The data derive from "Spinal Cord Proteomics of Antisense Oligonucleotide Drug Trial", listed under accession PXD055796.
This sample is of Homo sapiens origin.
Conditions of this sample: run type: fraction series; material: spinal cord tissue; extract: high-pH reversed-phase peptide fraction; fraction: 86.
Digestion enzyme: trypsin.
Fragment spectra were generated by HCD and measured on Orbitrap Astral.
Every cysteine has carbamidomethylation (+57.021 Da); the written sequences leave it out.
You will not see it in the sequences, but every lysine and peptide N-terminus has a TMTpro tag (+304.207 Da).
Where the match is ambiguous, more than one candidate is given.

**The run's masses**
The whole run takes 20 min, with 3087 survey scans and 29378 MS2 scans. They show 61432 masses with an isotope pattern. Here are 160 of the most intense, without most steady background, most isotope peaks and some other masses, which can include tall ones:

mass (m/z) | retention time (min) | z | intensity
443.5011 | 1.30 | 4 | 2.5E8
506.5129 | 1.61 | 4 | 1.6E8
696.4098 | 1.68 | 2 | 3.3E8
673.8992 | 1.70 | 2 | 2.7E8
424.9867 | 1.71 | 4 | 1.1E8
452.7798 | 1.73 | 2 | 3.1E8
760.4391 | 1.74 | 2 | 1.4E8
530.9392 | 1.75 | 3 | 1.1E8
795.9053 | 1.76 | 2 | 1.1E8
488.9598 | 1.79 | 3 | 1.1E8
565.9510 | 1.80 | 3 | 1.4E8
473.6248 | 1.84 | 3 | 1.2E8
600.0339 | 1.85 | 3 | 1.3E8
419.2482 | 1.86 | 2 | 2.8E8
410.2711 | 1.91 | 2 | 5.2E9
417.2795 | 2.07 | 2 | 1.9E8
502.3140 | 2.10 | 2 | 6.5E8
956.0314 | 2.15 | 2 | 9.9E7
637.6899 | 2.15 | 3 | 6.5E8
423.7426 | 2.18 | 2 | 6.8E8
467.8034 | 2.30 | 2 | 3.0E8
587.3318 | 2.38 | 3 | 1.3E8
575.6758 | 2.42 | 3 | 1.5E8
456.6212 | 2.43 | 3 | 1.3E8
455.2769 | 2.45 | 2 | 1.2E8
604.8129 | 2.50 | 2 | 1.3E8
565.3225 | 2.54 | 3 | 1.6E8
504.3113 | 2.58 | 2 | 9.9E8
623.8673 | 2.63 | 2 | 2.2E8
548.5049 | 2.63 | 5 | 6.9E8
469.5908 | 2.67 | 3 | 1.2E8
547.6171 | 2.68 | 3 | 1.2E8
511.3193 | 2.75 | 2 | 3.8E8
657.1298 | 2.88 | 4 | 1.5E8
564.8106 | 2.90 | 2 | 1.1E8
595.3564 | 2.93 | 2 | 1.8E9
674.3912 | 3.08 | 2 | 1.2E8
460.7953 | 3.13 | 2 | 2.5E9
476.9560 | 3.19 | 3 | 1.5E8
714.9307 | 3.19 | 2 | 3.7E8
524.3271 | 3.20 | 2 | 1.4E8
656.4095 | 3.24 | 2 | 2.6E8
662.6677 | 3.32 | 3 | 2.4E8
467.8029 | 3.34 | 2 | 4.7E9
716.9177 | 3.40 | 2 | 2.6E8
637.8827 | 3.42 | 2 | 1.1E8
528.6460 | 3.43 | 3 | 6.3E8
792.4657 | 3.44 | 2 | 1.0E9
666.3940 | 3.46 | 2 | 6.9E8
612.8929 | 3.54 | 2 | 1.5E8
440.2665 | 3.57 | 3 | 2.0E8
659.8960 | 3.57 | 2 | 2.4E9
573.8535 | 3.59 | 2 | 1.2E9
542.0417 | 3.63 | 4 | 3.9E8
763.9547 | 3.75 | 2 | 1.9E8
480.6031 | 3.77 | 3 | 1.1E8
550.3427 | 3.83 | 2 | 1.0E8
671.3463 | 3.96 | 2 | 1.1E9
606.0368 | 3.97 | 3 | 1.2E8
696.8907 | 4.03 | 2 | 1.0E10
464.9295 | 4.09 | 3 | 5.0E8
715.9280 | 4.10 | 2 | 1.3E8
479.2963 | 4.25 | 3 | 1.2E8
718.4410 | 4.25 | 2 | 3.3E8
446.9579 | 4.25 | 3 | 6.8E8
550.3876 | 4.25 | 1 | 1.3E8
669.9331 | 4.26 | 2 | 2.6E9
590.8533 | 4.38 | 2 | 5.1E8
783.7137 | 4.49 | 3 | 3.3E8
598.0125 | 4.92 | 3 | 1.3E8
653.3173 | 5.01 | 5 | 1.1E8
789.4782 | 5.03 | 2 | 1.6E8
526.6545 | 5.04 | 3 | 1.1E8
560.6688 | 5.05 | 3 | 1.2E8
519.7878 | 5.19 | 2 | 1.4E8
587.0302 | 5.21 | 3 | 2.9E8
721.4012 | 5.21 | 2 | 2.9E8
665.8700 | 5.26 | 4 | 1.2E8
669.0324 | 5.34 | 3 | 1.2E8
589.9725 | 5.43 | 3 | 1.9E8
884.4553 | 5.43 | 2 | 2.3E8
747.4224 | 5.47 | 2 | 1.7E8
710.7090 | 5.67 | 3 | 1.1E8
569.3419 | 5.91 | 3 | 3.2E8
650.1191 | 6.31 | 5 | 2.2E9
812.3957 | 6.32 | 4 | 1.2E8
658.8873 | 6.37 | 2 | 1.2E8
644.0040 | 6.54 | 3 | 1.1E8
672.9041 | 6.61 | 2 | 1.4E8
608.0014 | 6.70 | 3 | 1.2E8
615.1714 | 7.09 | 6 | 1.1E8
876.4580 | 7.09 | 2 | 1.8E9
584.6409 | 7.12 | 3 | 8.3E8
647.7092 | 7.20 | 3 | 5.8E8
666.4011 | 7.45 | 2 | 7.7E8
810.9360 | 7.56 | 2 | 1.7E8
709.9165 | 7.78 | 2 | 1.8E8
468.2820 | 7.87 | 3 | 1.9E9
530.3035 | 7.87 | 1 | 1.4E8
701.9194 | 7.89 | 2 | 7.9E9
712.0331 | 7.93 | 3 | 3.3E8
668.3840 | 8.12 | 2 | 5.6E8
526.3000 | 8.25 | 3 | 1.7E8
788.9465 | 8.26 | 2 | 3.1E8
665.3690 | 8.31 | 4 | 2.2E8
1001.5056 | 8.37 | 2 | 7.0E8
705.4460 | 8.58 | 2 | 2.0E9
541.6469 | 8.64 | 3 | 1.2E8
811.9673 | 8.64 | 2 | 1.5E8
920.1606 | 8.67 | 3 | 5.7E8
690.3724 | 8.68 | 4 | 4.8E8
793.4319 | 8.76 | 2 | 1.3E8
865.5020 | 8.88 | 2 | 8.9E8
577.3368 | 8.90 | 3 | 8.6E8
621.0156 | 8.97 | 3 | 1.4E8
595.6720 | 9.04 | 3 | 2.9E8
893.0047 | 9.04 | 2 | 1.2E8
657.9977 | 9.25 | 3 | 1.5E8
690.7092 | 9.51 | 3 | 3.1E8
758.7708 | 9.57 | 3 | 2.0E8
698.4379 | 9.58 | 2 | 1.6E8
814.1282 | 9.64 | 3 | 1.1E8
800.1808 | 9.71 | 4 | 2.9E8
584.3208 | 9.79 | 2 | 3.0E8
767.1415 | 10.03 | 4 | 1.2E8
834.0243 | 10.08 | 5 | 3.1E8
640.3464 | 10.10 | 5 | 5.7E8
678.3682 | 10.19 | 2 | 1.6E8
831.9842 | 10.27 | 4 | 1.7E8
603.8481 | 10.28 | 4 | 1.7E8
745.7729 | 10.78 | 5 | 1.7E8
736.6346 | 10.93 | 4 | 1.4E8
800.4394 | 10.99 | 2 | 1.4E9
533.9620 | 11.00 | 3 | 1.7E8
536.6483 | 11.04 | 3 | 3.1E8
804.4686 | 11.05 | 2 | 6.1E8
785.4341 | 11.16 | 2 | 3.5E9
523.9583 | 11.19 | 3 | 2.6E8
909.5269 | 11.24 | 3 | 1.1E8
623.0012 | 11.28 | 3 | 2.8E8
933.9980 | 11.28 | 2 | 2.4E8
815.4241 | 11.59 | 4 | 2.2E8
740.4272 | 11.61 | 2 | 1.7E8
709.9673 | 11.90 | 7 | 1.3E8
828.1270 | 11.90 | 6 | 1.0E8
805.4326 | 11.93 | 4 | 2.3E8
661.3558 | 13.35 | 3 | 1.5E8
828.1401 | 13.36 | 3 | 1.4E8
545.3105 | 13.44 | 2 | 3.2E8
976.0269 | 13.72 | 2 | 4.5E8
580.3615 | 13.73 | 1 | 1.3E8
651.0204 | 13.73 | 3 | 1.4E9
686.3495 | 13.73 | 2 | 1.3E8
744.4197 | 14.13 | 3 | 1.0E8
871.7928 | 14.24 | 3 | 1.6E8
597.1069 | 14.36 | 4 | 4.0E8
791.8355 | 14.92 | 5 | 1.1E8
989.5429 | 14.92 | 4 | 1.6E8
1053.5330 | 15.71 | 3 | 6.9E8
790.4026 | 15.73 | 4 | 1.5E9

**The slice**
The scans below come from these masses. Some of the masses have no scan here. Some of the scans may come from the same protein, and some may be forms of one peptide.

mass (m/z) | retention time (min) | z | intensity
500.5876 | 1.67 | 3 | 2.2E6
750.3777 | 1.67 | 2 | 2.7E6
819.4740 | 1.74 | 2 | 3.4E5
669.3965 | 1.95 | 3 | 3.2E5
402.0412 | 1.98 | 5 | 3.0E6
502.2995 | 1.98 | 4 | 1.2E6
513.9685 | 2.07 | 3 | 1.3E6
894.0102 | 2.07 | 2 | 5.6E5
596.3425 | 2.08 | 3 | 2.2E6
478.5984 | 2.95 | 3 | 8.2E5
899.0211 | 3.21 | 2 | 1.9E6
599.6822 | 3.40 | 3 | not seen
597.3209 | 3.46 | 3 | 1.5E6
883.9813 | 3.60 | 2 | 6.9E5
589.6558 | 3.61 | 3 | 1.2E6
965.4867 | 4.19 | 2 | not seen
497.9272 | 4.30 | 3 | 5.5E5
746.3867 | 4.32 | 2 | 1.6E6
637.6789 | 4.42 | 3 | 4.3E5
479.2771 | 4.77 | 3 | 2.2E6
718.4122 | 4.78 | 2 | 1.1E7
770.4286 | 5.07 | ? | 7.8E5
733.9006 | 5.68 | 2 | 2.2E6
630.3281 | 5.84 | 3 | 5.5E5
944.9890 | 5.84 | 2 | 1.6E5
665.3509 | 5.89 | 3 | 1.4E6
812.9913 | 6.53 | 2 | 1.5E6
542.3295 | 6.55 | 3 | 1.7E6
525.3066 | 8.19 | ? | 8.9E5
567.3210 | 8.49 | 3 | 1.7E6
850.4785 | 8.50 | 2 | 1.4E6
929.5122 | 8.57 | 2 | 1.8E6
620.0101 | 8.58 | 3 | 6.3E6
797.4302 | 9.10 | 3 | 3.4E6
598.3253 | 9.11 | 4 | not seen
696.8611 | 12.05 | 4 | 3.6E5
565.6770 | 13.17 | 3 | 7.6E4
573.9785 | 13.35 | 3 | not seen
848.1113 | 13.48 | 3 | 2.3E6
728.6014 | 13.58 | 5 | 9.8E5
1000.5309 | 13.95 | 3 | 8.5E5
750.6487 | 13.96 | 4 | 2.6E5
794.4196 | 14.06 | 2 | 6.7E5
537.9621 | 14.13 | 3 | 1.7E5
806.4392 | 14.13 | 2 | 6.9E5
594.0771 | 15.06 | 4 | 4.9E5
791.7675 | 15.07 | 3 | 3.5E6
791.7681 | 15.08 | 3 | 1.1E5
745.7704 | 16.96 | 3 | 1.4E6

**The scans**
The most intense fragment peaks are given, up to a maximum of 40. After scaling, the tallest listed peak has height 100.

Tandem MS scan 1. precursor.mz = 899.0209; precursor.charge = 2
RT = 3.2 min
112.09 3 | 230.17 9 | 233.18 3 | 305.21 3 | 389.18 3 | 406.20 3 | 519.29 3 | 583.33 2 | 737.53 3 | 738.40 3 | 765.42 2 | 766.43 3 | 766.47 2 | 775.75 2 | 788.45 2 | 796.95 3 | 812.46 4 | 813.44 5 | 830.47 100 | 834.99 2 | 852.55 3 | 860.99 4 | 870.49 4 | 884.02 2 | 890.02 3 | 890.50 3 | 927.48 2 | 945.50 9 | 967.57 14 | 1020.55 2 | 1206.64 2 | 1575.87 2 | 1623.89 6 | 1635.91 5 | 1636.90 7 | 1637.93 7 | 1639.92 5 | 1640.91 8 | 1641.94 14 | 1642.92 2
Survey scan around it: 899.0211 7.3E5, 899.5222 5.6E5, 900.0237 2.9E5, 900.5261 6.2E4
Match: KDDPTLLSSGR
Estimated probability: 0.99
Labelled peaks:
112.09: Imm-R-NH3
305.21: whole tag
389.18: y4-NH3
406.20: y4
519.29: y5
583.33: b5^2
737.53: b1
812.46: y8-H2O
813.44: y8-NH3
830.47: y8
852.55: b2
890.02: prec-H2O^2
890.50: prec-NH3^2
927.48: y9-H2O
945.50: y9
967.57: b3

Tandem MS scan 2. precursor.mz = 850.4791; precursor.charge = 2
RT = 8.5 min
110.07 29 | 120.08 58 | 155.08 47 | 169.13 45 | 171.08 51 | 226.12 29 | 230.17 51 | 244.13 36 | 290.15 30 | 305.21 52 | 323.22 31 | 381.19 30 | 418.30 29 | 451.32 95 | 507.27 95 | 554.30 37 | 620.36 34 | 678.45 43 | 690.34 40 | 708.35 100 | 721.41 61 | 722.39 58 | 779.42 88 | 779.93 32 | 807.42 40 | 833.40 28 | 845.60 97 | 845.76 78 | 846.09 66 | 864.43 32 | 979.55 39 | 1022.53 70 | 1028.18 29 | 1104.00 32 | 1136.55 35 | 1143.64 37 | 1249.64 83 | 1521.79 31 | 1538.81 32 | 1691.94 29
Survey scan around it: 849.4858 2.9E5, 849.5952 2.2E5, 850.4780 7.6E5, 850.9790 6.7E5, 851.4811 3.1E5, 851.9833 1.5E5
Match: SDLTWDNLK
Estimated probability: 0.99
Labelled peaks:
305.21: whole tag
451.32: y1
507.27: b2
620.36: b3
678.45: y3
721.41: b4
979.55: y5
1136.55: b7
1249.64: b8

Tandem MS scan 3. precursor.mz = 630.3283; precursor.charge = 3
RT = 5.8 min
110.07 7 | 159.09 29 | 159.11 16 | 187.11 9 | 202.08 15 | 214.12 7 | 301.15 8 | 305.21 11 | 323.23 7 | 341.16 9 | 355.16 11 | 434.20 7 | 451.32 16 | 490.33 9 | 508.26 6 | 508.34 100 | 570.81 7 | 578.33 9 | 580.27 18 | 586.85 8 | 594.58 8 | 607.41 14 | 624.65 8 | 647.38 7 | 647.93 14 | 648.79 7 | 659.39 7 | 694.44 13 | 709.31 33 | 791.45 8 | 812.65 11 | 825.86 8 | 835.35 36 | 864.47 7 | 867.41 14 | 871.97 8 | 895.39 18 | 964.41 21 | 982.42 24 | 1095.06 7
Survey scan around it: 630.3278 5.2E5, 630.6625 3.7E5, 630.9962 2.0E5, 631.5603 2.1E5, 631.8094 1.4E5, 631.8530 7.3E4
Match: CDEWSVNSVGK
Estimated probability: 0.99
Labelled peaks:
159.09: Imm-W
159.11: int(SV-CO)
187.11: int(SV)
202.08: int(NS)
214.12: int(VN)
301.15: int(SVN)
305.21: whole tag
451.32: y1
490.33: y2-H2O
508.34: y2
580.27: b2
607.41: y3
624.65: prec-NH3^3
694.44: y4
709.31: b3
791.45: y5-NH3
895.39: b4
964.41: b5-H2O
982.42: b5

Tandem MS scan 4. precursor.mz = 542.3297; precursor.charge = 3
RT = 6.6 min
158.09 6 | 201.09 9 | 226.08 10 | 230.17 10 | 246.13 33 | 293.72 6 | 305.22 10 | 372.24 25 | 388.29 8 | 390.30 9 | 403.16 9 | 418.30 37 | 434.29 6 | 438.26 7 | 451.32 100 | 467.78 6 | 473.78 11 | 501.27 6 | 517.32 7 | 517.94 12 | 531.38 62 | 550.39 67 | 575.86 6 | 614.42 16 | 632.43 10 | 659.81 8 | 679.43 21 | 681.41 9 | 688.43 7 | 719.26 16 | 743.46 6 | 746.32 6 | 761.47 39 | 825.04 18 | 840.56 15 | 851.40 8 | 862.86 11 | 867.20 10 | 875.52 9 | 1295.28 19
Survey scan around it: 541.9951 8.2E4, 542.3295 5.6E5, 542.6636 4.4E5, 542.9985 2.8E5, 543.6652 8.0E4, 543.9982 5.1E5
Match: LLTENAEVK
Estimated probability: 0.99
Labelled peaks:
201.09: int(AE)
305.22: whole tag
390.30: a1
418.30: b1
434.29: y1-NH3
451.32: y1
531.38: b2
550.39: y2
614.42: b3-H2O
632.43: b3
679.43: y3
743.46: b4-H2O
761.47: b4
875.52: b5

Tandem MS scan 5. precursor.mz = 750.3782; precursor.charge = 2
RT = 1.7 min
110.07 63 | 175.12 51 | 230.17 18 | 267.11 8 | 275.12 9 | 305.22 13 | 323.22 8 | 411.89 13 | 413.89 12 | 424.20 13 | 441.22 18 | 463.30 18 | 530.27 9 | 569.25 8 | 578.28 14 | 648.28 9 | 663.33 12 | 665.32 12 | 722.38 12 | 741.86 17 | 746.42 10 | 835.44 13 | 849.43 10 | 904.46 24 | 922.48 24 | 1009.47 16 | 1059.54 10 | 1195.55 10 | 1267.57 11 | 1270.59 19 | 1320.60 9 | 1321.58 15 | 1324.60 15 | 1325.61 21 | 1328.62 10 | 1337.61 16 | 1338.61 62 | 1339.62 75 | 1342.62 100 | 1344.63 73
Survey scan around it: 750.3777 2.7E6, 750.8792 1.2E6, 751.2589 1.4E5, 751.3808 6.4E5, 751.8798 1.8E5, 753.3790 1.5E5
Match: WCALSHHER
Estimated probability: 0.99
Labelled peaks:
110.07: Imm-H
175.12: y1
305.22: whole tag
424.20: y3-NH3
441.22: y3
463.30: a1
530.27: b6^2
578.28: y4
648.28: y5-NH3
663.33: b8^2
665.32: y5
741.86: prec-NH3^2
835.44: b4
849.43: y7
904.46: b5-H2O
922.48: b5
1009.47: y8
1059.54: b6

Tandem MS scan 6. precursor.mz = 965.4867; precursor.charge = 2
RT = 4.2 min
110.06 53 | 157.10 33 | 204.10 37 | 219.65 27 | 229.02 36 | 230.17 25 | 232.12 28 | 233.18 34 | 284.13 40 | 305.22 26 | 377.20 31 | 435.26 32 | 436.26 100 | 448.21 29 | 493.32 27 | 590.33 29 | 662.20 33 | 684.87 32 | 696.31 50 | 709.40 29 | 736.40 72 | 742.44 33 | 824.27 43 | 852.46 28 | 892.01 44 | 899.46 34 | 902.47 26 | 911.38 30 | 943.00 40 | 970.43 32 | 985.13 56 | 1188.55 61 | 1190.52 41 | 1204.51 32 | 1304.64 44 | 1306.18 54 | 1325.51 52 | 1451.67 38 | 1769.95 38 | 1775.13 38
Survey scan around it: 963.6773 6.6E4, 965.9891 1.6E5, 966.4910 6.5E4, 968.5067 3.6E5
Match: MTAQYECYQK
Estimated probability: 0.99
Labelled peaks:
436.26: b1
590.33: b3-H2O
736.40: b4
742.44: y3
899.46: b5
902.47: y4
1188.55: b7
1304.64: y7-H2O

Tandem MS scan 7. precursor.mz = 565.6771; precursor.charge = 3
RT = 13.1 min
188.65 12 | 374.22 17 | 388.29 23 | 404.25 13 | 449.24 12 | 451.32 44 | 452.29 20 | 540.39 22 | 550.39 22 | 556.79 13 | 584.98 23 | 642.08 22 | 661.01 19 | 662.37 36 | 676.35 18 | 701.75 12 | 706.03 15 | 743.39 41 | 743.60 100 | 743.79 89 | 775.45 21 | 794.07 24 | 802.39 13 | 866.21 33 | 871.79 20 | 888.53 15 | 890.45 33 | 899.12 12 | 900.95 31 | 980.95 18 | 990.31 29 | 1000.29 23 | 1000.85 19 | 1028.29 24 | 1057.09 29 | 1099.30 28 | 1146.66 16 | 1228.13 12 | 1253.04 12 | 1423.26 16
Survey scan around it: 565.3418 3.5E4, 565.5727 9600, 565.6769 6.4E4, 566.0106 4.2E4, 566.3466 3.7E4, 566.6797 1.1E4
Match: LEDILQEVK
Estimated probability: 0.99
Labelled peaks:
404.25: y4^2
451.32: y1
550.39: y2
662.37: b3
775.45: b4
888.53: b5

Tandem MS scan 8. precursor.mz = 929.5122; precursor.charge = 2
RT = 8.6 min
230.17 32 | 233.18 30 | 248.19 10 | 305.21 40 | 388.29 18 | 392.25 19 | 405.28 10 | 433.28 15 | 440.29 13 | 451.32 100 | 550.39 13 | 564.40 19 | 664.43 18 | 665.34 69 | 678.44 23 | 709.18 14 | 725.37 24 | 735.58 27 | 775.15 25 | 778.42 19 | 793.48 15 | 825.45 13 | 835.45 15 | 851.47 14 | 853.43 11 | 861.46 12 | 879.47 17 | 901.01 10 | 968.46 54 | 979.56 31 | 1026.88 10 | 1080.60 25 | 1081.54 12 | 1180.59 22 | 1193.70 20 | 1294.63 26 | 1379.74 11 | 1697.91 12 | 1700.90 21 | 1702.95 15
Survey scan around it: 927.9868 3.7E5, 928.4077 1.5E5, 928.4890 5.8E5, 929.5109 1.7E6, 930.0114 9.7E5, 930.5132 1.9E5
Compared with scan 2, the neutral mass is about 158.07 Da heavier. Recurring here: that scan's y1, y3 and y5. Shifted by that mass: scan 2's b2 to 665.34 (b4 here), b3 to 778.42 (b5 here), b4 to 879.47 (b6 here), b7 to 1294.63 (b9 here).
Match: SASDLTWDNLK
Estimated probability: 0.99
Labelled peaks:
305.21: whole tag
392.25: b1
451.32: y1
564.40: y2
665.34: b4
678.44: y3
725.37: y10-NH3^2
778.42: b5
793.48: y4
861.46: b6-H2O
879.47: b6
979.56: y5
1080.60: y6
1180.59: b8
1193.70: y7
1294.63: b9

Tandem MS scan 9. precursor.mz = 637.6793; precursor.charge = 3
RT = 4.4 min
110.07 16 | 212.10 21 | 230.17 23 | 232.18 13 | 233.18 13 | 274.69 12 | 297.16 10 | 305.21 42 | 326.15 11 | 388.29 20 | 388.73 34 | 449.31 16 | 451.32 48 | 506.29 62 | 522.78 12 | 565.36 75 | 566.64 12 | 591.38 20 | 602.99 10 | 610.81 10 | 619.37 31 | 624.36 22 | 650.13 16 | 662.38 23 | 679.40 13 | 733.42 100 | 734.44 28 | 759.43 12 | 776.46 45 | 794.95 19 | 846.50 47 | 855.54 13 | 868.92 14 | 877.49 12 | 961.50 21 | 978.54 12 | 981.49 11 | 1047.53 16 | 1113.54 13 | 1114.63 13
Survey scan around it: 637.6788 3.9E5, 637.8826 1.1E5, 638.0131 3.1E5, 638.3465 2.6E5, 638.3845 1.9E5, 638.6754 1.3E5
Match: GSGLNLCEPNNK
Estimated probability: 0.99
Labelled peaks:
212.10: int(PN)
305.21: whole tag
388.73: y4^2
451.32: y1
506.29: b3
565.36: y2
591.38: a4
619.37: b4
662.38: y3-NH3
679.40: y3
733.42: b5
759.43: y4-NH3
776.46: y4
846.50: b6
1047.53: y6-H2O

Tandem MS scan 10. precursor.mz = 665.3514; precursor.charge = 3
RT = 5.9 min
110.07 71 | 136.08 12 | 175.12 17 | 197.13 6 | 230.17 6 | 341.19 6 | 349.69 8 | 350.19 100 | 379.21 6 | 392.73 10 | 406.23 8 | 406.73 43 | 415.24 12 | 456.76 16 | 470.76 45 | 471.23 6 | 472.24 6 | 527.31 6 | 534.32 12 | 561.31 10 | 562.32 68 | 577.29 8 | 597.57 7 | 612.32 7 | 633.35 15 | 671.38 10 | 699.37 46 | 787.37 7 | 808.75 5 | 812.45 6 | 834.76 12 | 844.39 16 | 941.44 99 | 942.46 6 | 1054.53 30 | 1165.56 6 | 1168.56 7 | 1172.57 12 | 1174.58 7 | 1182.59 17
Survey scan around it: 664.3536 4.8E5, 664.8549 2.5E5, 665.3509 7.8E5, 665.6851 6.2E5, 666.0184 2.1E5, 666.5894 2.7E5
Match: AGEHIQLPGGSFGYTR
Estimated probability: 0.99
Labelled peaks:
110.07: Imm-H
136.08: Imm-Y
175.12: y1
341.19: b4-H2O^2
350.19: b4^2
379.21: int(HIQ)
406.73: b5^2
470.76: b6^2
471.23: y9^2
527.31: b7^2
534.32: a3
562.32: b3
671.38: a4
699.37: b4
787.37: y7
812.45: b5
844.39: y8
941.44: y9
1054.53: y10
1165.56: y11-NH3
1182.59: y11

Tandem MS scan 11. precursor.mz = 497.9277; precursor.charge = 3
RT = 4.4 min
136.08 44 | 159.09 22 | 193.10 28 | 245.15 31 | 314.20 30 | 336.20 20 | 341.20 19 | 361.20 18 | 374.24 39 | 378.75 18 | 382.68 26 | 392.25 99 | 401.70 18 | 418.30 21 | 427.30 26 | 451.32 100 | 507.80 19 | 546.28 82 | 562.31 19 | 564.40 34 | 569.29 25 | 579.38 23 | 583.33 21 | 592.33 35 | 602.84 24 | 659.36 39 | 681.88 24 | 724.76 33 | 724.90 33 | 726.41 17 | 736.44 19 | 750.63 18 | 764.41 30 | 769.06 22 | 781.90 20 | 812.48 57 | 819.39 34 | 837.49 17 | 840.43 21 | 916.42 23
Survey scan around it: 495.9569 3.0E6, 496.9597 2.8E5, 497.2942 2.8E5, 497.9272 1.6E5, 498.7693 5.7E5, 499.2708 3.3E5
Match: SPPSCIGQWR
Estimated probability: 0.99
Labelled peaks:
159.09: Imm-W
361.20: y2
392.25: b1
546.28: y4
659.36: y5
819.39: y6

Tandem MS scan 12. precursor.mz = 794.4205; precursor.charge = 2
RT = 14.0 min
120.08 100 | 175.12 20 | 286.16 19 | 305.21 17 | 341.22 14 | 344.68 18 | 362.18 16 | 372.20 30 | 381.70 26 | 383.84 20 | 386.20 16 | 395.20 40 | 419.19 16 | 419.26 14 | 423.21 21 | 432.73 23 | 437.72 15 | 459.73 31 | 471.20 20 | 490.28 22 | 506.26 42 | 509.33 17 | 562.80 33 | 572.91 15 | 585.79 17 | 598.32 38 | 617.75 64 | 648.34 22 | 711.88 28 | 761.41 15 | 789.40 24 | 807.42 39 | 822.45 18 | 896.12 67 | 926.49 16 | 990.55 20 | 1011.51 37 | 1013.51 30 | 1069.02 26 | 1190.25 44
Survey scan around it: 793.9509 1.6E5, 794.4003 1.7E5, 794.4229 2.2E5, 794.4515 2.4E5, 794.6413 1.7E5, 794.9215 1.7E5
Match: ANDTTFGLAAGVF
Estimated probability: 0.60
Alternative assignments: other [0.40]
Labelled peaks:
120.08: Imm-F
305.21: whole tag
789.40: b5-H2O
807.42: b5
1011.51: b7

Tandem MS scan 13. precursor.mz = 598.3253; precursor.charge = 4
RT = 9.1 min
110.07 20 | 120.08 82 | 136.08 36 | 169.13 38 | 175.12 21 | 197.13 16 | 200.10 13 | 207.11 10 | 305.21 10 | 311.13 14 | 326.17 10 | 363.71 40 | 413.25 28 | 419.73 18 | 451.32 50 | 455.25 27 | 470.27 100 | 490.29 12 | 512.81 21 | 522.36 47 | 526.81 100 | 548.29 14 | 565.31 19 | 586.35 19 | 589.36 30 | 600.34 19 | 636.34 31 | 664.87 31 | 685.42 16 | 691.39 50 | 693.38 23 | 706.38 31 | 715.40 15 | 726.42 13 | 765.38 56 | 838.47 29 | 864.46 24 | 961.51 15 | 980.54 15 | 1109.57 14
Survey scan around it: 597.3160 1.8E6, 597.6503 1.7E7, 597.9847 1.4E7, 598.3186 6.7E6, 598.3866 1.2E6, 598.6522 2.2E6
Match: NAVHVNLFETPVEAQYVR
Estimated probability: 0.99
Labelled peaks:
110.07: Imm-H
120.08: Imm-F
136.08: Imm-Y
169.13: int(PV-CO)
175.12: y1
197.13: int(PV)
200.10: int(AQ)
305.21: whole tag
326.17: int(PVE)
363.71: b4^2
413.25: b5^2
470.27: b6^2
490.29: b2
526.81: b7^2
548.29: y4-NH3
565.31: y4
589.36: b3
600.34: b8^2
636.34: y5
664.87: b9^2
706.38: b10-H2O^2
726.42: b4
765.38: y6
864.46: y7
961.51: y8

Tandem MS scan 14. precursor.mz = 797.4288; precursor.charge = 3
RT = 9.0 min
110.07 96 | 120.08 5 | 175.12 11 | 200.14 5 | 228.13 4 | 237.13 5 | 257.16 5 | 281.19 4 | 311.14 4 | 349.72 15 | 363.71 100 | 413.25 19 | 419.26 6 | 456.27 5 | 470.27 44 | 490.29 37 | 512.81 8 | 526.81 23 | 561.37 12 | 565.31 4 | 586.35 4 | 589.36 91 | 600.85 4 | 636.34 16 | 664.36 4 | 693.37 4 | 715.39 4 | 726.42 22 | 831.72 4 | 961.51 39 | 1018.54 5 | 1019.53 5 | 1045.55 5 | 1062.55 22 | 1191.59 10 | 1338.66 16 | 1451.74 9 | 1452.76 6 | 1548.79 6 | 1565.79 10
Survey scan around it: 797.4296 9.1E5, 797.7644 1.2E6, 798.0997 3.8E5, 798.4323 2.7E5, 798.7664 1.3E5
The same neutral mass as scan 13, at another charge and at about the same time. Shared peaks include that scan's b4^2, b5^2, b6^2, b7^2, y1, y4, y5 and y8.
Match: NAVHVNLFETPVEAQYVR
Estimated probability: 0.99
Labelled peaks:
110.07: Imm-H
120.08: Imm-F
175.12: y1
200.14: int(NL-CO)
228.13: int(NL)
237.13: int(VH)
257.16: y2-NH3
363.71: b4^2
413.25: b5^2
419.26: b1
470.27: b6^2
490.29: b2
526.81: b7^2
561.37: a3
565.31: y4
589.36: b3
636.34: y5
715.39: b10^2
726.42: b4
961.51: y8
1062.55: y9
1191.59: y10
1338.66: y11
1451.74: y12
1565.79: y13

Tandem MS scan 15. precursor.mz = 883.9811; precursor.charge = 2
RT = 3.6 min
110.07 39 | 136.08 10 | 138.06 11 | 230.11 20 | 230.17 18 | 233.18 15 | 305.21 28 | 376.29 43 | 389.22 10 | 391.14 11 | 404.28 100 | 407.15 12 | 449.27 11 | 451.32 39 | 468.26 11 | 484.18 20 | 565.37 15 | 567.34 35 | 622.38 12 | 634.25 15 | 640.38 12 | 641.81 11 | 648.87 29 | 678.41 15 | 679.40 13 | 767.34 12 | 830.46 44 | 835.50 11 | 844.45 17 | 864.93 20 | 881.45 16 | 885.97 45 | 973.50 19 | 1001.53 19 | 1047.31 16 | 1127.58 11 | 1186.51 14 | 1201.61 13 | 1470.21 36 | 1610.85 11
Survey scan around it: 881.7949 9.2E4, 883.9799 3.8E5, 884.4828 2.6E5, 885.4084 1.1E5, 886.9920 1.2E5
Match: VYYNEATGNK
Estimated probability: 0.99
Labelled peaks:
136.08: Imm-Y
305.21: whole tag
376.29: a1
389.22: y5-NH3^2
404.28: b1
407.15: int(YNE)
451.32: y1
565.37: y2
567.34: b2
622.38: y3
844.45: b4
973.50: b5
1127.58: b7-H2O

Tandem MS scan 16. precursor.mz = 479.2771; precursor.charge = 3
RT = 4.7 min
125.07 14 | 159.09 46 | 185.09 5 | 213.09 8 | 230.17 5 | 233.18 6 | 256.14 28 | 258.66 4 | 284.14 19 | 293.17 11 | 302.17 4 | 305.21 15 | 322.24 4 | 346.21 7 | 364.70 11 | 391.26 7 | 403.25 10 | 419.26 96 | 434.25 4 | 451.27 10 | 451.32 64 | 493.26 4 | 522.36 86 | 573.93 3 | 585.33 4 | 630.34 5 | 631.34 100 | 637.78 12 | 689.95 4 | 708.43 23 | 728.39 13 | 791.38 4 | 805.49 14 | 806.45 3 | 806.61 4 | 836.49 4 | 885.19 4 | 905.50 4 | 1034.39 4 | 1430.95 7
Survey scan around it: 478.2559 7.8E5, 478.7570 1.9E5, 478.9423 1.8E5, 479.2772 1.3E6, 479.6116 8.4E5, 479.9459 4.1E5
Match: NPDPWAK
Estimated probability: 0.99
Labelled peaks:
159.09: Imm-W
185.09: int(PD-CO)
213.09: int(PD)
256.14: int(PW-CO)
284.14: int(PW)
305.21: whole tag
346.21: y3-NH3^2
391.26: a1
403.25: y4^2
419.26: b1
451.32: y1
522.36: y2
631.34: b3
708.43: y3
728.39: b4
805.49: y4

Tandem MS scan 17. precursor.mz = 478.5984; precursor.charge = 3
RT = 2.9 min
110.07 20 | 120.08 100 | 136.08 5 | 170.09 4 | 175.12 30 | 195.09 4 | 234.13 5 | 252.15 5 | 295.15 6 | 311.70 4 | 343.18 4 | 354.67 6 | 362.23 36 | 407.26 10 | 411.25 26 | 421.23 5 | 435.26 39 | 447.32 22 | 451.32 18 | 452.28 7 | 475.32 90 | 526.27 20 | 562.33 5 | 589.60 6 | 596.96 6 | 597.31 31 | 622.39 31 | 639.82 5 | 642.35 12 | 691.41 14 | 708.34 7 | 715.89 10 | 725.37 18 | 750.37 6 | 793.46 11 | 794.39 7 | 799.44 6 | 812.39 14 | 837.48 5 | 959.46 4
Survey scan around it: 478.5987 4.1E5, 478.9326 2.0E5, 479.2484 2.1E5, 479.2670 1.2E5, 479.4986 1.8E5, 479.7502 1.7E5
Match: GIFSQADVHR
Estimated probability: 0.99
Labelled peaks:
110.07: Imm-H
120.08: Imm-F
175.12: y1
295.15: y2-NH3
354.67: y6-NH3^2
362.23: b1
411.25: y3
447.32: a2
475.32: b2
526.27: y4
597.31: y5
622.39: b3
691.41: b4-H2O
708.34: y6-NH3
725.37: y6
794.39: y7-H2O
812.39: y7
837.48: b5
959.46: y8

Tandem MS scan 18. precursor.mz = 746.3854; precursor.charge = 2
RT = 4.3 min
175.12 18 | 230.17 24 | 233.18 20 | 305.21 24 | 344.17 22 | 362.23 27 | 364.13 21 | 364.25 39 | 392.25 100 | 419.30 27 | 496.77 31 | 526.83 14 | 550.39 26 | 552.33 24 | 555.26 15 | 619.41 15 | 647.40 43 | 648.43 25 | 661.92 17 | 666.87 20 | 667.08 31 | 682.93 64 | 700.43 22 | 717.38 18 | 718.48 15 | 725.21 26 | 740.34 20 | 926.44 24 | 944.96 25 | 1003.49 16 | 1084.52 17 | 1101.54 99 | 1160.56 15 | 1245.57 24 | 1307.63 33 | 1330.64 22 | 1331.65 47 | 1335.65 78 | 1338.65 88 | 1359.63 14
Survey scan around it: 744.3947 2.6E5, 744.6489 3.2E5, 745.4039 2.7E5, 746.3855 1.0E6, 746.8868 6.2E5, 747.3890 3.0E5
Match: SPPSCIGQWR
Estimated probability: 0.90
Labelled peaks:
175.12: y1
305.21: whole tag
344.17: y2-NH3
364.25: a1
392.25: b1
1003.49: y8

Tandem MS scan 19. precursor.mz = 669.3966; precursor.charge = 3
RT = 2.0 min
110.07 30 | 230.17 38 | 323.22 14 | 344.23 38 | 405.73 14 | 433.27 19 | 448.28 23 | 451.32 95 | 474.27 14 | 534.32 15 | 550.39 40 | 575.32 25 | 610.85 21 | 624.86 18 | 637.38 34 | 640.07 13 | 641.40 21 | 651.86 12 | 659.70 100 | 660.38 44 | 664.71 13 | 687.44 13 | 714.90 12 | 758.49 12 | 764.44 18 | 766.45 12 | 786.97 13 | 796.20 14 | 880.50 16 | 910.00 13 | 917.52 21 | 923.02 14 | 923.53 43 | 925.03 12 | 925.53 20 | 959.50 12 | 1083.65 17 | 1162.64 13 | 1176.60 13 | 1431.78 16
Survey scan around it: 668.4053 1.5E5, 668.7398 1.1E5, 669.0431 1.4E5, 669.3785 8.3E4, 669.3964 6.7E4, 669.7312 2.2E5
Match: RDHPLPEVAHVK
Estimated probability: 0.99
Labelled peaks:
110.07: Imm-H
344.23: y3^2
405.73: b4^2
451.32: y1
550.39: y2
575.32: b7^2
624.86: b8^2
651.86: b9-NH3^2
660.38: b9^2
687.44: y3
758.49: y4
764.44: y11-H2O^2
923.53: b5
1083.65: y7

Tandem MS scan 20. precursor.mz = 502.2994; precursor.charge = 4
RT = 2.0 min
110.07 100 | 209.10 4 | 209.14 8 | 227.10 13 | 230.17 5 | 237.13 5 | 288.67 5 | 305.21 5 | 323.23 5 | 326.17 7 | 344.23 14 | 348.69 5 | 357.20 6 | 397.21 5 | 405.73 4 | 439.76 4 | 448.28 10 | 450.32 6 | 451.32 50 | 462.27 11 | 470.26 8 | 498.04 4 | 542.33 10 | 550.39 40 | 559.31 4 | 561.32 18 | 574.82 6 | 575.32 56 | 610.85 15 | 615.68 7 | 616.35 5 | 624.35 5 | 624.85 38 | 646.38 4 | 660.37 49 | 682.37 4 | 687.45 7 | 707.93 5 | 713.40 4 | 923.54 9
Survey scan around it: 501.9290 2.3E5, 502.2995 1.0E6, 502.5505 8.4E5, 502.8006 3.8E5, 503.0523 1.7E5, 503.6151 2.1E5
The same neutral mass as scan 19, in a different charge state and at about the same time. The peaks in common include scan 19's b5, b7^2, b8^2, b9^2, y1, y2, y3 and y3^2.
Match: RDHPLPEVAHVK
Estimated probability: 0.99
Labelled peaks:
110.07: Imm-H
209.10: int(AH)
209.14: int(HV-CO)
227.10: int(PE)
237.13: int(HV)
288.67: b2^2
305.21: whole tag
326.17: int(PEV)
344.23: y3^2
348.69: b3-NH3^2
357.20: b3^2
397.21: b4-NH3^2
405.73: b4^2
451.32: y1
462.27: b5^2
498.04: prec-NH3^4
542.33: y7^2
550.39: y2
559.31: b2-NH3
575.32: b7^2
616.35: b8-NH3^2
624.85: b8^2
660.37: b9^2
687.45: y3
713.40: b3
923.54: b5

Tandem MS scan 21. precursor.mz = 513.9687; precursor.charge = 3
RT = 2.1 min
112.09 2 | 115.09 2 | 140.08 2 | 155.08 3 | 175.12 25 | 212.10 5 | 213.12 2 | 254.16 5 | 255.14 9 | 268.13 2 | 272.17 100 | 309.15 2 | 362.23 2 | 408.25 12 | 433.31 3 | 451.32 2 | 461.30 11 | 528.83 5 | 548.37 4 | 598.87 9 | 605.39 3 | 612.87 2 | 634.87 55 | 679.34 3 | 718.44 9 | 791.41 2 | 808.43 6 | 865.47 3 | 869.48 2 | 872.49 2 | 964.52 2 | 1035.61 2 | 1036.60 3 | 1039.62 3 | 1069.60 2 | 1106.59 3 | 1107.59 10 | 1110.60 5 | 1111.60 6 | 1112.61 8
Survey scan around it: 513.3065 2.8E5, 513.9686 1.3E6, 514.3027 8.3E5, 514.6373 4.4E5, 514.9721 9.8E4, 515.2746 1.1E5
Match: GVPLTQRPDPR
Estimated probability: 0.99
Labelled peaks:
112.09: Imm-R-NH3
175.12: y1
254.16: y2-H2O
255.14: y2-NH3
272.17: y2
362.23: b1
433.31: a2
461.30: b2
528.83: b7^2
634.87: b9^2
964.52: y8-H2O
1039.62: b7-NH3

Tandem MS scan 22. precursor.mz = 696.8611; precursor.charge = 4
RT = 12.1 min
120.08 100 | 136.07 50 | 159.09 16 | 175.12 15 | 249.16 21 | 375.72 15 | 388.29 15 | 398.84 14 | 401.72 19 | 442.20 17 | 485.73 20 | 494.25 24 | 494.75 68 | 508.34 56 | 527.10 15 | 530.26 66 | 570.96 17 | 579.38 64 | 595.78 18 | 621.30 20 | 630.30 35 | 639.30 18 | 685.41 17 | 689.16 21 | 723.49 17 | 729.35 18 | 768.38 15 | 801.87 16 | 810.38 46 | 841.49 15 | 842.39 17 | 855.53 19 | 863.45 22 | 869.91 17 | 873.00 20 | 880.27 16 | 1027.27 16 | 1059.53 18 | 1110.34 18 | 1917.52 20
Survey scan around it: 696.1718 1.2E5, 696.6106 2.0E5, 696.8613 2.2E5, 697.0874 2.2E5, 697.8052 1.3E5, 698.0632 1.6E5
Match: IM(ox)NGEADAMSLDGGFVYIAGK with an M+1 precursor
Estimated probability: 0.35
Alternative assignments: IMNGEADAM(ox)SLDGGFVYIAGK with an M+1 precursor [0.15]; other [0.50]
Positional isomers that this scan does not fully resolve.
Labelled peaks, taking the likeliest candidate:
120.08: Imm-F
136.07: Imm-Y
508.34: y2
579.38: y3
855.53: y5

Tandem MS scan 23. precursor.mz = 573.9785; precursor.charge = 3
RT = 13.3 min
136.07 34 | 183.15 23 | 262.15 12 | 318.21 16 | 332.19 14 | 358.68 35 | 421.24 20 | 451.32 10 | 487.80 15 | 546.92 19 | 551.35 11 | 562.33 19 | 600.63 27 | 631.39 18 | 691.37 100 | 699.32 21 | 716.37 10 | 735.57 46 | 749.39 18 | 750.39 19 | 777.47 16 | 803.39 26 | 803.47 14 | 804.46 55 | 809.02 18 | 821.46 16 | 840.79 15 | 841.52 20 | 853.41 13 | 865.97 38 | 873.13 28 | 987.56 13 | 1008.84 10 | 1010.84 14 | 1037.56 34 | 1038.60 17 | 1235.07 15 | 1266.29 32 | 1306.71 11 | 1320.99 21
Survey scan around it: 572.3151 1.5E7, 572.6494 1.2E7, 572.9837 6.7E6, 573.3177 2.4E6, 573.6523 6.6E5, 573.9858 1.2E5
Match: WAELLSPLDESR
Estimated probability: 0.99
Labelled peaks:
262.15: y2
358.68: y6^2
562.33: b2
691.37: b3
699.32: y6-NH3
716.37: y6
803.39: y7
804.46: b4

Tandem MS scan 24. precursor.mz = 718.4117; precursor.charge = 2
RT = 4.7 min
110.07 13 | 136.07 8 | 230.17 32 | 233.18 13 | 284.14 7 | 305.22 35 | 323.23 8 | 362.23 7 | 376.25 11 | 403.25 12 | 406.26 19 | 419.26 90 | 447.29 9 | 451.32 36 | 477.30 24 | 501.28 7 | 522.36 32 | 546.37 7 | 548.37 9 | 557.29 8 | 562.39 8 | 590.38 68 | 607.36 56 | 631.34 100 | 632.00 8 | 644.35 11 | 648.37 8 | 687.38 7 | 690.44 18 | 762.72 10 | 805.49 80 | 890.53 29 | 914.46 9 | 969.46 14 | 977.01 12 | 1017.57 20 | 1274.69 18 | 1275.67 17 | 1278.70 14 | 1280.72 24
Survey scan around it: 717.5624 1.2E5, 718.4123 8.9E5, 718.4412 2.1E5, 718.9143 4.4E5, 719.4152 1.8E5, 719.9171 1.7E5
Same neutral mass as scan 16, in a different charge state and at about the same time. Recurring here: that scan's b1, b3, y1, y2, y4 and y4^2.
Match: NPDPWAK
Estimated probability: 0.85
Alternative assignments: other [0.15]
Labelled peaks:
284.14: int(PW)
305.22: whole tag
403.25: y4^2
419.26: b1
451.32: y1
522.36: y2
631.34: b3
805.49: y4
914.46: b5
1017.57: y6

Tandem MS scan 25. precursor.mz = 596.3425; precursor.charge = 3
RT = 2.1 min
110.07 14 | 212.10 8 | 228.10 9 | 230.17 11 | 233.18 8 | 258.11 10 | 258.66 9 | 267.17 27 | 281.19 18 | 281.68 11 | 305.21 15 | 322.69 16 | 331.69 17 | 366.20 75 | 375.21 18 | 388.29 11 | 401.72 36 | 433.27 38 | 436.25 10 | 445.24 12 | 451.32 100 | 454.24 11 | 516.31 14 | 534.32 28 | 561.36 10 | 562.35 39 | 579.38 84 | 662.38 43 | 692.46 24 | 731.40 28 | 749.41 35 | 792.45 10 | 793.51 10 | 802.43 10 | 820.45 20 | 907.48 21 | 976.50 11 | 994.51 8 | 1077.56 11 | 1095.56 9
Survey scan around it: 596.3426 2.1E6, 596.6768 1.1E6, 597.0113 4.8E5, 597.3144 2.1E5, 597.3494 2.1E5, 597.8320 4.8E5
Match: QTQSASSTLQK
Estimated probability: 0.99
Labelled peaks:
281.68: y2-NH3^2
305.21: whole tag
433.27: b1
451.32: y1
516.31: b2-H2O
534.32: b2
561.36: y2-H2O
562.35: y2-NH3
579.38: y2
662.38: b3
692.46: y3
731.40: b4-H2O
749.41: b4
793.51: y4
802.43: b5-H2O
820.45: b5
907.48: b6
976.50: b7-H2O
994.51: b7
1077.56: b8-H2O
1095.56: b8

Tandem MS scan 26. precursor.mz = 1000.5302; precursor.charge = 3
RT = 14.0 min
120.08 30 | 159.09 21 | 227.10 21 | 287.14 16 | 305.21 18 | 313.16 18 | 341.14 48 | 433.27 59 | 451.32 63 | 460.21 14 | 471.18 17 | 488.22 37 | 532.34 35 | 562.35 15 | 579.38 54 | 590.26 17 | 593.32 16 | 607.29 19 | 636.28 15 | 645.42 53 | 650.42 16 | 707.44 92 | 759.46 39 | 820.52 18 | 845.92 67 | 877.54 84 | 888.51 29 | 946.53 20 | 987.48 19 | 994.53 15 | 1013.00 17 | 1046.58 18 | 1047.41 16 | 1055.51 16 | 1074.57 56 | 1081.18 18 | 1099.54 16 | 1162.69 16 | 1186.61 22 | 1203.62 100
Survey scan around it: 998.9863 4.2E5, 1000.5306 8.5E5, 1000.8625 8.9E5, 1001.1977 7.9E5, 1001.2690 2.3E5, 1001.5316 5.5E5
Match: QVINEGEEPENFFWVGIGAQK
Estimated probability: 0.99
Labelled peaks:
120.08: Imm-F
159.09: Imm-W
227.10: int(EP)
305.21: whole tag
341.14: int(PEN)
433.27: b1
451.32: y1
488.22: int(PENF)
532.34: b2
562.35: y2-NH3
579.38: y2
645.42: b3
650.42: y3
707.44: y4
759.46: b4
820.52: y5
877.54: y6
888.51: b5
994.53: prec-H2O^3
1046.58: a7
1074.57: b7
1162.69: y8
1203.62: b8

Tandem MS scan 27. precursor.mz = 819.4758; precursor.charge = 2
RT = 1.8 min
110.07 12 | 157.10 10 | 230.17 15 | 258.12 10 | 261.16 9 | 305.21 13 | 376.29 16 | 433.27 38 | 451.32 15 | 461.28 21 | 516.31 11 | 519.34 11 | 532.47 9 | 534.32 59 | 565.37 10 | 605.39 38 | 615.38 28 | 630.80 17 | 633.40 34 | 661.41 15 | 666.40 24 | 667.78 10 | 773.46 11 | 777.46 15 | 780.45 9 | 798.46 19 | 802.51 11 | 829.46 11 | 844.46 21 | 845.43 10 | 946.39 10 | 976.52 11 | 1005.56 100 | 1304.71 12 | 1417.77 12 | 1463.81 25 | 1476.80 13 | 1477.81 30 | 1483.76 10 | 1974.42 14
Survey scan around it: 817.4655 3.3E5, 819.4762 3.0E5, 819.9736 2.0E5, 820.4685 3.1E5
Match: QTVPQNTGGK
Estimated probability: 0.99
Labelled peaks:
305.21: whole tag
433.27: b1
451.32: y1
516.31: b2-H2O
534.32: b2
565.37: y3
605.39: a3
615.38: b3-H2O
633.40: b3
666.40: y4
780.45: y5
1005.56: y7

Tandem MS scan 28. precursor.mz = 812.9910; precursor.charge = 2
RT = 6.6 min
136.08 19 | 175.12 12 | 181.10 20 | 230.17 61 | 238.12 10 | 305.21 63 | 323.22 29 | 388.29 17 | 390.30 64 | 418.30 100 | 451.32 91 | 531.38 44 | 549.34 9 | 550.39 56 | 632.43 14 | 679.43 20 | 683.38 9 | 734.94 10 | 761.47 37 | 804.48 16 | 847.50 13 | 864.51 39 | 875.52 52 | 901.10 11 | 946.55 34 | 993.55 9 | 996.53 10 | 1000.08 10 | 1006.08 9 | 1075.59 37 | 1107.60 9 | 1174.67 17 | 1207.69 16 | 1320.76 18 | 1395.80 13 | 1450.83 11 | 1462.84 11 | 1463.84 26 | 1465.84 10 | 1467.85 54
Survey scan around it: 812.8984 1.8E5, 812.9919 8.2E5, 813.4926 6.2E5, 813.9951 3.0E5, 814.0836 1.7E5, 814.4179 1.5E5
The same neutral mass as scan 4, in a different charge state and at about the same time. The peaks in common include scan 4's b1, b2, b3, b4, b5, y1, y2 and y3.
Match: LLTENAEVK
Estimated probability: 0.99
Labelled peaks:
305.21: whole tag
390.30: a1
418.30: b1
451.32: y1
531.38: b2
550.39: y2
632.43: b3
679.43: y3
761.47: b4
804.48: prec-NH3^2
864.51: y5
875.52: b5
946.55: b6
993.55: y6
1075.59: b7
1174.67: b8
1207.69: y8

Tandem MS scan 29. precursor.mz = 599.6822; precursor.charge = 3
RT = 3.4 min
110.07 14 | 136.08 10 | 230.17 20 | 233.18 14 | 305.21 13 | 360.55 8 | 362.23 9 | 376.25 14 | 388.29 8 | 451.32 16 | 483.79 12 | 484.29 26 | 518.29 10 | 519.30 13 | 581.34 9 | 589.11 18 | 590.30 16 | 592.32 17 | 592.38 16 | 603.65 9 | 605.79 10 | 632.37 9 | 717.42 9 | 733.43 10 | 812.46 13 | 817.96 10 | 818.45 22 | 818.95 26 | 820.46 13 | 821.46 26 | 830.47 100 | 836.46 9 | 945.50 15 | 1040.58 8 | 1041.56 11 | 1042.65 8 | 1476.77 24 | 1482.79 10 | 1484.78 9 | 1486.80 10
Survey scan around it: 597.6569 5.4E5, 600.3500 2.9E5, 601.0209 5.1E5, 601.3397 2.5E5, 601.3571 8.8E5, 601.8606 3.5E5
The same neutral mass as scan 1, at another charge and at about the same time. The peaks in common include scan 1's y5, y8 and y9.
Match: KDDPTLLSSGR
Estimated probability: 0.99
Labelled peaks:
305.21: whole tag
484.29: b3^2
519.30: y5
632.37: y6
733.43: y7
812.46: y8-H2O
830.47: y8
945.50: y9

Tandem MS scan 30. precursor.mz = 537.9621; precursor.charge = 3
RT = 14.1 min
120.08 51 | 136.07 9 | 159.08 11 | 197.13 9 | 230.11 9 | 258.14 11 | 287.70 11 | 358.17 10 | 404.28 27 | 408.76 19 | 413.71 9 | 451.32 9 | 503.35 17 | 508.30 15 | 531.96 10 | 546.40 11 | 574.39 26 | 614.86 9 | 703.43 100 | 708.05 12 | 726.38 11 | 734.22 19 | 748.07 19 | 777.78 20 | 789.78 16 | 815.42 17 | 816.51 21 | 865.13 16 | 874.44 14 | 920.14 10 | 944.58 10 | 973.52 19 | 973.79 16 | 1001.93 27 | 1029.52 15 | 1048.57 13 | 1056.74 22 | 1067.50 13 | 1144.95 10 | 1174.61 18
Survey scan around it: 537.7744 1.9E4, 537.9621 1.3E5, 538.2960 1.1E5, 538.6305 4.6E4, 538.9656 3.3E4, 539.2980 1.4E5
Match: VVAELQAGTCFI
Estimated probability: 0.99
Labelled peaks:
120.08: Imm-F
230.11: int(AGT)
358.17: int(QAGT)
404.28: b1
503.35: b2
531.96: prec-H2O^3
574.39: b3
703.43: b4
816.51: b5
944.58: b6

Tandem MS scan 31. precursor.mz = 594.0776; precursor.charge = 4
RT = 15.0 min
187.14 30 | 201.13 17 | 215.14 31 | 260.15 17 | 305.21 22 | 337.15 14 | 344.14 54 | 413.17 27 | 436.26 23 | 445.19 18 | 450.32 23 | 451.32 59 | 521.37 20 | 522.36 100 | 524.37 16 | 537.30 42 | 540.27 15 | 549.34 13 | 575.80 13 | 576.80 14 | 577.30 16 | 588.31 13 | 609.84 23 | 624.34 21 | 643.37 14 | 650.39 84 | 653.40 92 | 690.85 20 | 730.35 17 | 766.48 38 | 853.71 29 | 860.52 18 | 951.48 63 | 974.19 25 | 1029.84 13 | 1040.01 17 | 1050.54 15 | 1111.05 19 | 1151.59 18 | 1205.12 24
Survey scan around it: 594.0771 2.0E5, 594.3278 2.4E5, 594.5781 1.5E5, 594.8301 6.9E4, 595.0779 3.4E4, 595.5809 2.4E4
Match: MTLADDVTLDDLIMAK
Estimated probability: 0.99
Labelled peaks:
187.14: int(TL-CO)
201.13: int(VT)
215.14: int(TL)
305.21: whole tag
344.14: int(LDD)
436.26: b1
445.19: int(TLDD)
451.32: y1
522.36: y2
537.30: b2
650.39: b3
653.40: y3
766.48: y4
951.48: b6
1050.54: b7
1151.59: b8

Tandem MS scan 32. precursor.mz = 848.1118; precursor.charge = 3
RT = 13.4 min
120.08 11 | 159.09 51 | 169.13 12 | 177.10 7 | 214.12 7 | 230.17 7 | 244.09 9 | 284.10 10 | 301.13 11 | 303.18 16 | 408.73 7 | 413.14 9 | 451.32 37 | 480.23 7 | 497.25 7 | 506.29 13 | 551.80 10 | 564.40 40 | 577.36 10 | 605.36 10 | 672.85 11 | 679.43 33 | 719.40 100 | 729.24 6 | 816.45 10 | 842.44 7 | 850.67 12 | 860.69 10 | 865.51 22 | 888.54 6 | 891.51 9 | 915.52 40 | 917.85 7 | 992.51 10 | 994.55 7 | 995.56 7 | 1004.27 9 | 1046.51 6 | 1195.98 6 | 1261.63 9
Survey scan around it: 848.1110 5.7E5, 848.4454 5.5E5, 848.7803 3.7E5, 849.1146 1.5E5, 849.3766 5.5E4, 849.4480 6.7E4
Match: NSVNPVWNEGFEWDLK
Estimated probability: 0.99
Labelled peaks:
120.08: Imm-F
159.09: Imm-W
214.12: int(VN)
244.09: int(NE)
301.13: int(WN)
451.32: y1
497.25: int(NPVW)
506.29: b2
564.40: y2
577.36: a3
605.36: b3
679.43: y3
719.40: b4
816.45: b5
842.44: prec-NH3^3
865.51: y4
915.52: b6
994.55: y5
995.56: y5+i

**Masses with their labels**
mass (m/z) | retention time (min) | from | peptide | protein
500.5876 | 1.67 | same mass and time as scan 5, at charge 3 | WCALSHHER | TF
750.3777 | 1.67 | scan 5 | WCALSHHER | TF
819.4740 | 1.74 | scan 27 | QTVPQNTGGK | TF
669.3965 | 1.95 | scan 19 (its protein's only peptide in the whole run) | RDHPLPEVAHVK | COX4I1 (rests on one peptide)
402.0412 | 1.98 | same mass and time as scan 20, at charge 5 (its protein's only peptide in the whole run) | RDHPLPEVAHVK | COX4I1 (rests on one peptide)
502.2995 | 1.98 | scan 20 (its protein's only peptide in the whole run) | RDHPLPEVAHVK | COX4I1 (rests on one peptide)
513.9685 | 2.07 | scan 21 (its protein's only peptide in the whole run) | GVPLTQRPDPR | PLXNB1 (rests on one peptide)
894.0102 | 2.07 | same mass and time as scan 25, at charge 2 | QTQSASSTLQK | MAP4K4
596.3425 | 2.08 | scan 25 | QTQSASSTLQK | MAP4K4
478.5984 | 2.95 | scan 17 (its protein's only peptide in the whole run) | GIFSQADVHR | REL (rests on one peptide)
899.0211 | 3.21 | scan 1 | KDDPTLLSSGR | PCMT1
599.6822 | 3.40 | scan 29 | KDDPTLLSSGR | PCMT1
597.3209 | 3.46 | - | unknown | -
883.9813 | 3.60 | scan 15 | VYYNEATGNK | TUBB2B
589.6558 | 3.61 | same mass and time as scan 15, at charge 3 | VYYNEATGNK | TUBB2B
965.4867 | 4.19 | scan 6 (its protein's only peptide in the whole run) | MTAQYECYQK | CALCRL (rests on one peptide)
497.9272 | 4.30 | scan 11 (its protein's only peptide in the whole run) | SPPSCIGQWR | CMPK2 (rests on one peptide)
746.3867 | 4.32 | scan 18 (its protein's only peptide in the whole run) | SPPSCIGQWR | CMPK2 (rests on one peptide)
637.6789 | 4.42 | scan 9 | GSGLNLCEPNNK | TF
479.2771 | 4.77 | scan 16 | NPDPWAK | TF
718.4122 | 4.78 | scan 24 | NPDPWAK | TF
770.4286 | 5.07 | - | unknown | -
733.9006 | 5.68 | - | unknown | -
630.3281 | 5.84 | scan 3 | CDEWSVNSVGK | TF
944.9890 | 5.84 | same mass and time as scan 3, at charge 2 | CDEWSVNSVGK | TF
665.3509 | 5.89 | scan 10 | AGEHIQLPGGSFGYTR | ALDH9A1
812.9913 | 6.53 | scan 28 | LLTENAEVK | MAP4K4 (or a close relative)
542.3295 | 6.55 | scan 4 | LLTENAEVK | MAP4K4 (or a close relative)
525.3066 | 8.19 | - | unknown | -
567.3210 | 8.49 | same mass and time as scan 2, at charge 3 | SDLTWDNLK | TF
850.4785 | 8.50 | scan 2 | SDLTWDNLK | TF
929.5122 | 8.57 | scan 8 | SASDLTWDNLK | TF
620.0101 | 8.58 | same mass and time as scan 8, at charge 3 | SASDLTWDNLK | TF
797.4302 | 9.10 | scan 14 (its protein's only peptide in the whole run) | NAVHVNLFETPVEAQYVR | MFGE8 (rests on one peptide)
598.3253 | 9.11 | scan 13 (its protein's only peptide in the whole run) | NAVHVNLFETPVEAQYVR | MFGE8 (rests on one peptide)
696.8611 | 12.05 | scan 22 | IM(ox)NGEADAMSLDGGFVYIAGK with an M+1 precursor (only a guess) | TF, if the peptide is right
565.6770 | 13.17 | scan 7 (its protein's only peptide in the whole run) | LEDILQEVK | KIF1B (rests on one peptide)
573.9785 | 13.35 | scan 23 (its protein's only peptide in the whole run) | WAELLSPLDESR | PRR36 (rests on one peptide)
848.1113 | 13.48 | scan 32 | NSVNPVWNEGFEWDLK | DYSF
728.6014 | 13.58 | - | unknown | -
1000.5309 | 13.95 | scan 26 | QVINEGEEPENFFWVGIGAQK | FLII
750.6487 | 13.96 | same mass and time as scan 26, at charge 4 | QVINEGEEPENFFWVGIGAQK | FLII
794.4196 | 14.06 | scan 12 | ANDTTFGLAAGVF (uncertain) | ALDH9A1, if the peptide is right
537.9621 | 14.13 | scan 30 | VVAELQAGTCFI | ALDH9A1
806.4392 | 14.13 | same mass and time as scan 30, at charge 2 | VVAELQAGTCFI | ALDH9A1
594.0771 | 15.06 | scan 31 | MTLADDVTLDDLIMAK | PSMC1
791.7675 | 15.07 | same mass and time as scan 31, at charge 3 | MTLADDVTLDDLIMAK | PSMC1
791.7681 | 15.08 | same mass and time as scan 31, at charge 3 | MTLADDVTLDDLIMAK | PSMC1
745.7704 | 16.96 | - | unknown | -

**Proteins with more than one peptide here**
- Scans 2, 3, 5, 8, 9, 16, 24 and 27: 7 peptides of Serotransferrin (TF, P02787). These scans cover residues 363-371, 374-384, 454-464, 519-530 and 555-571 of its 698 residues. Scan 22 may belong here too.
- Scans 4, 25 and 28: 2 peptides of Mitogen-activated protein kinase kinase kinase kinase 4 (MAP4K4, O95819). These scans cover residues 160-168 and 839-849 of its 1239 residues. 1 of the peptides could also come from a close relative.
- Scans 10 and 30: 2 peptides of 4-trimethylaminobutyraldehyde dehydrogenase (ALDH9A1, P49189). These scans cover residues 128-143 and 434-445 of its 494 residues. Scan 12 may belong here too.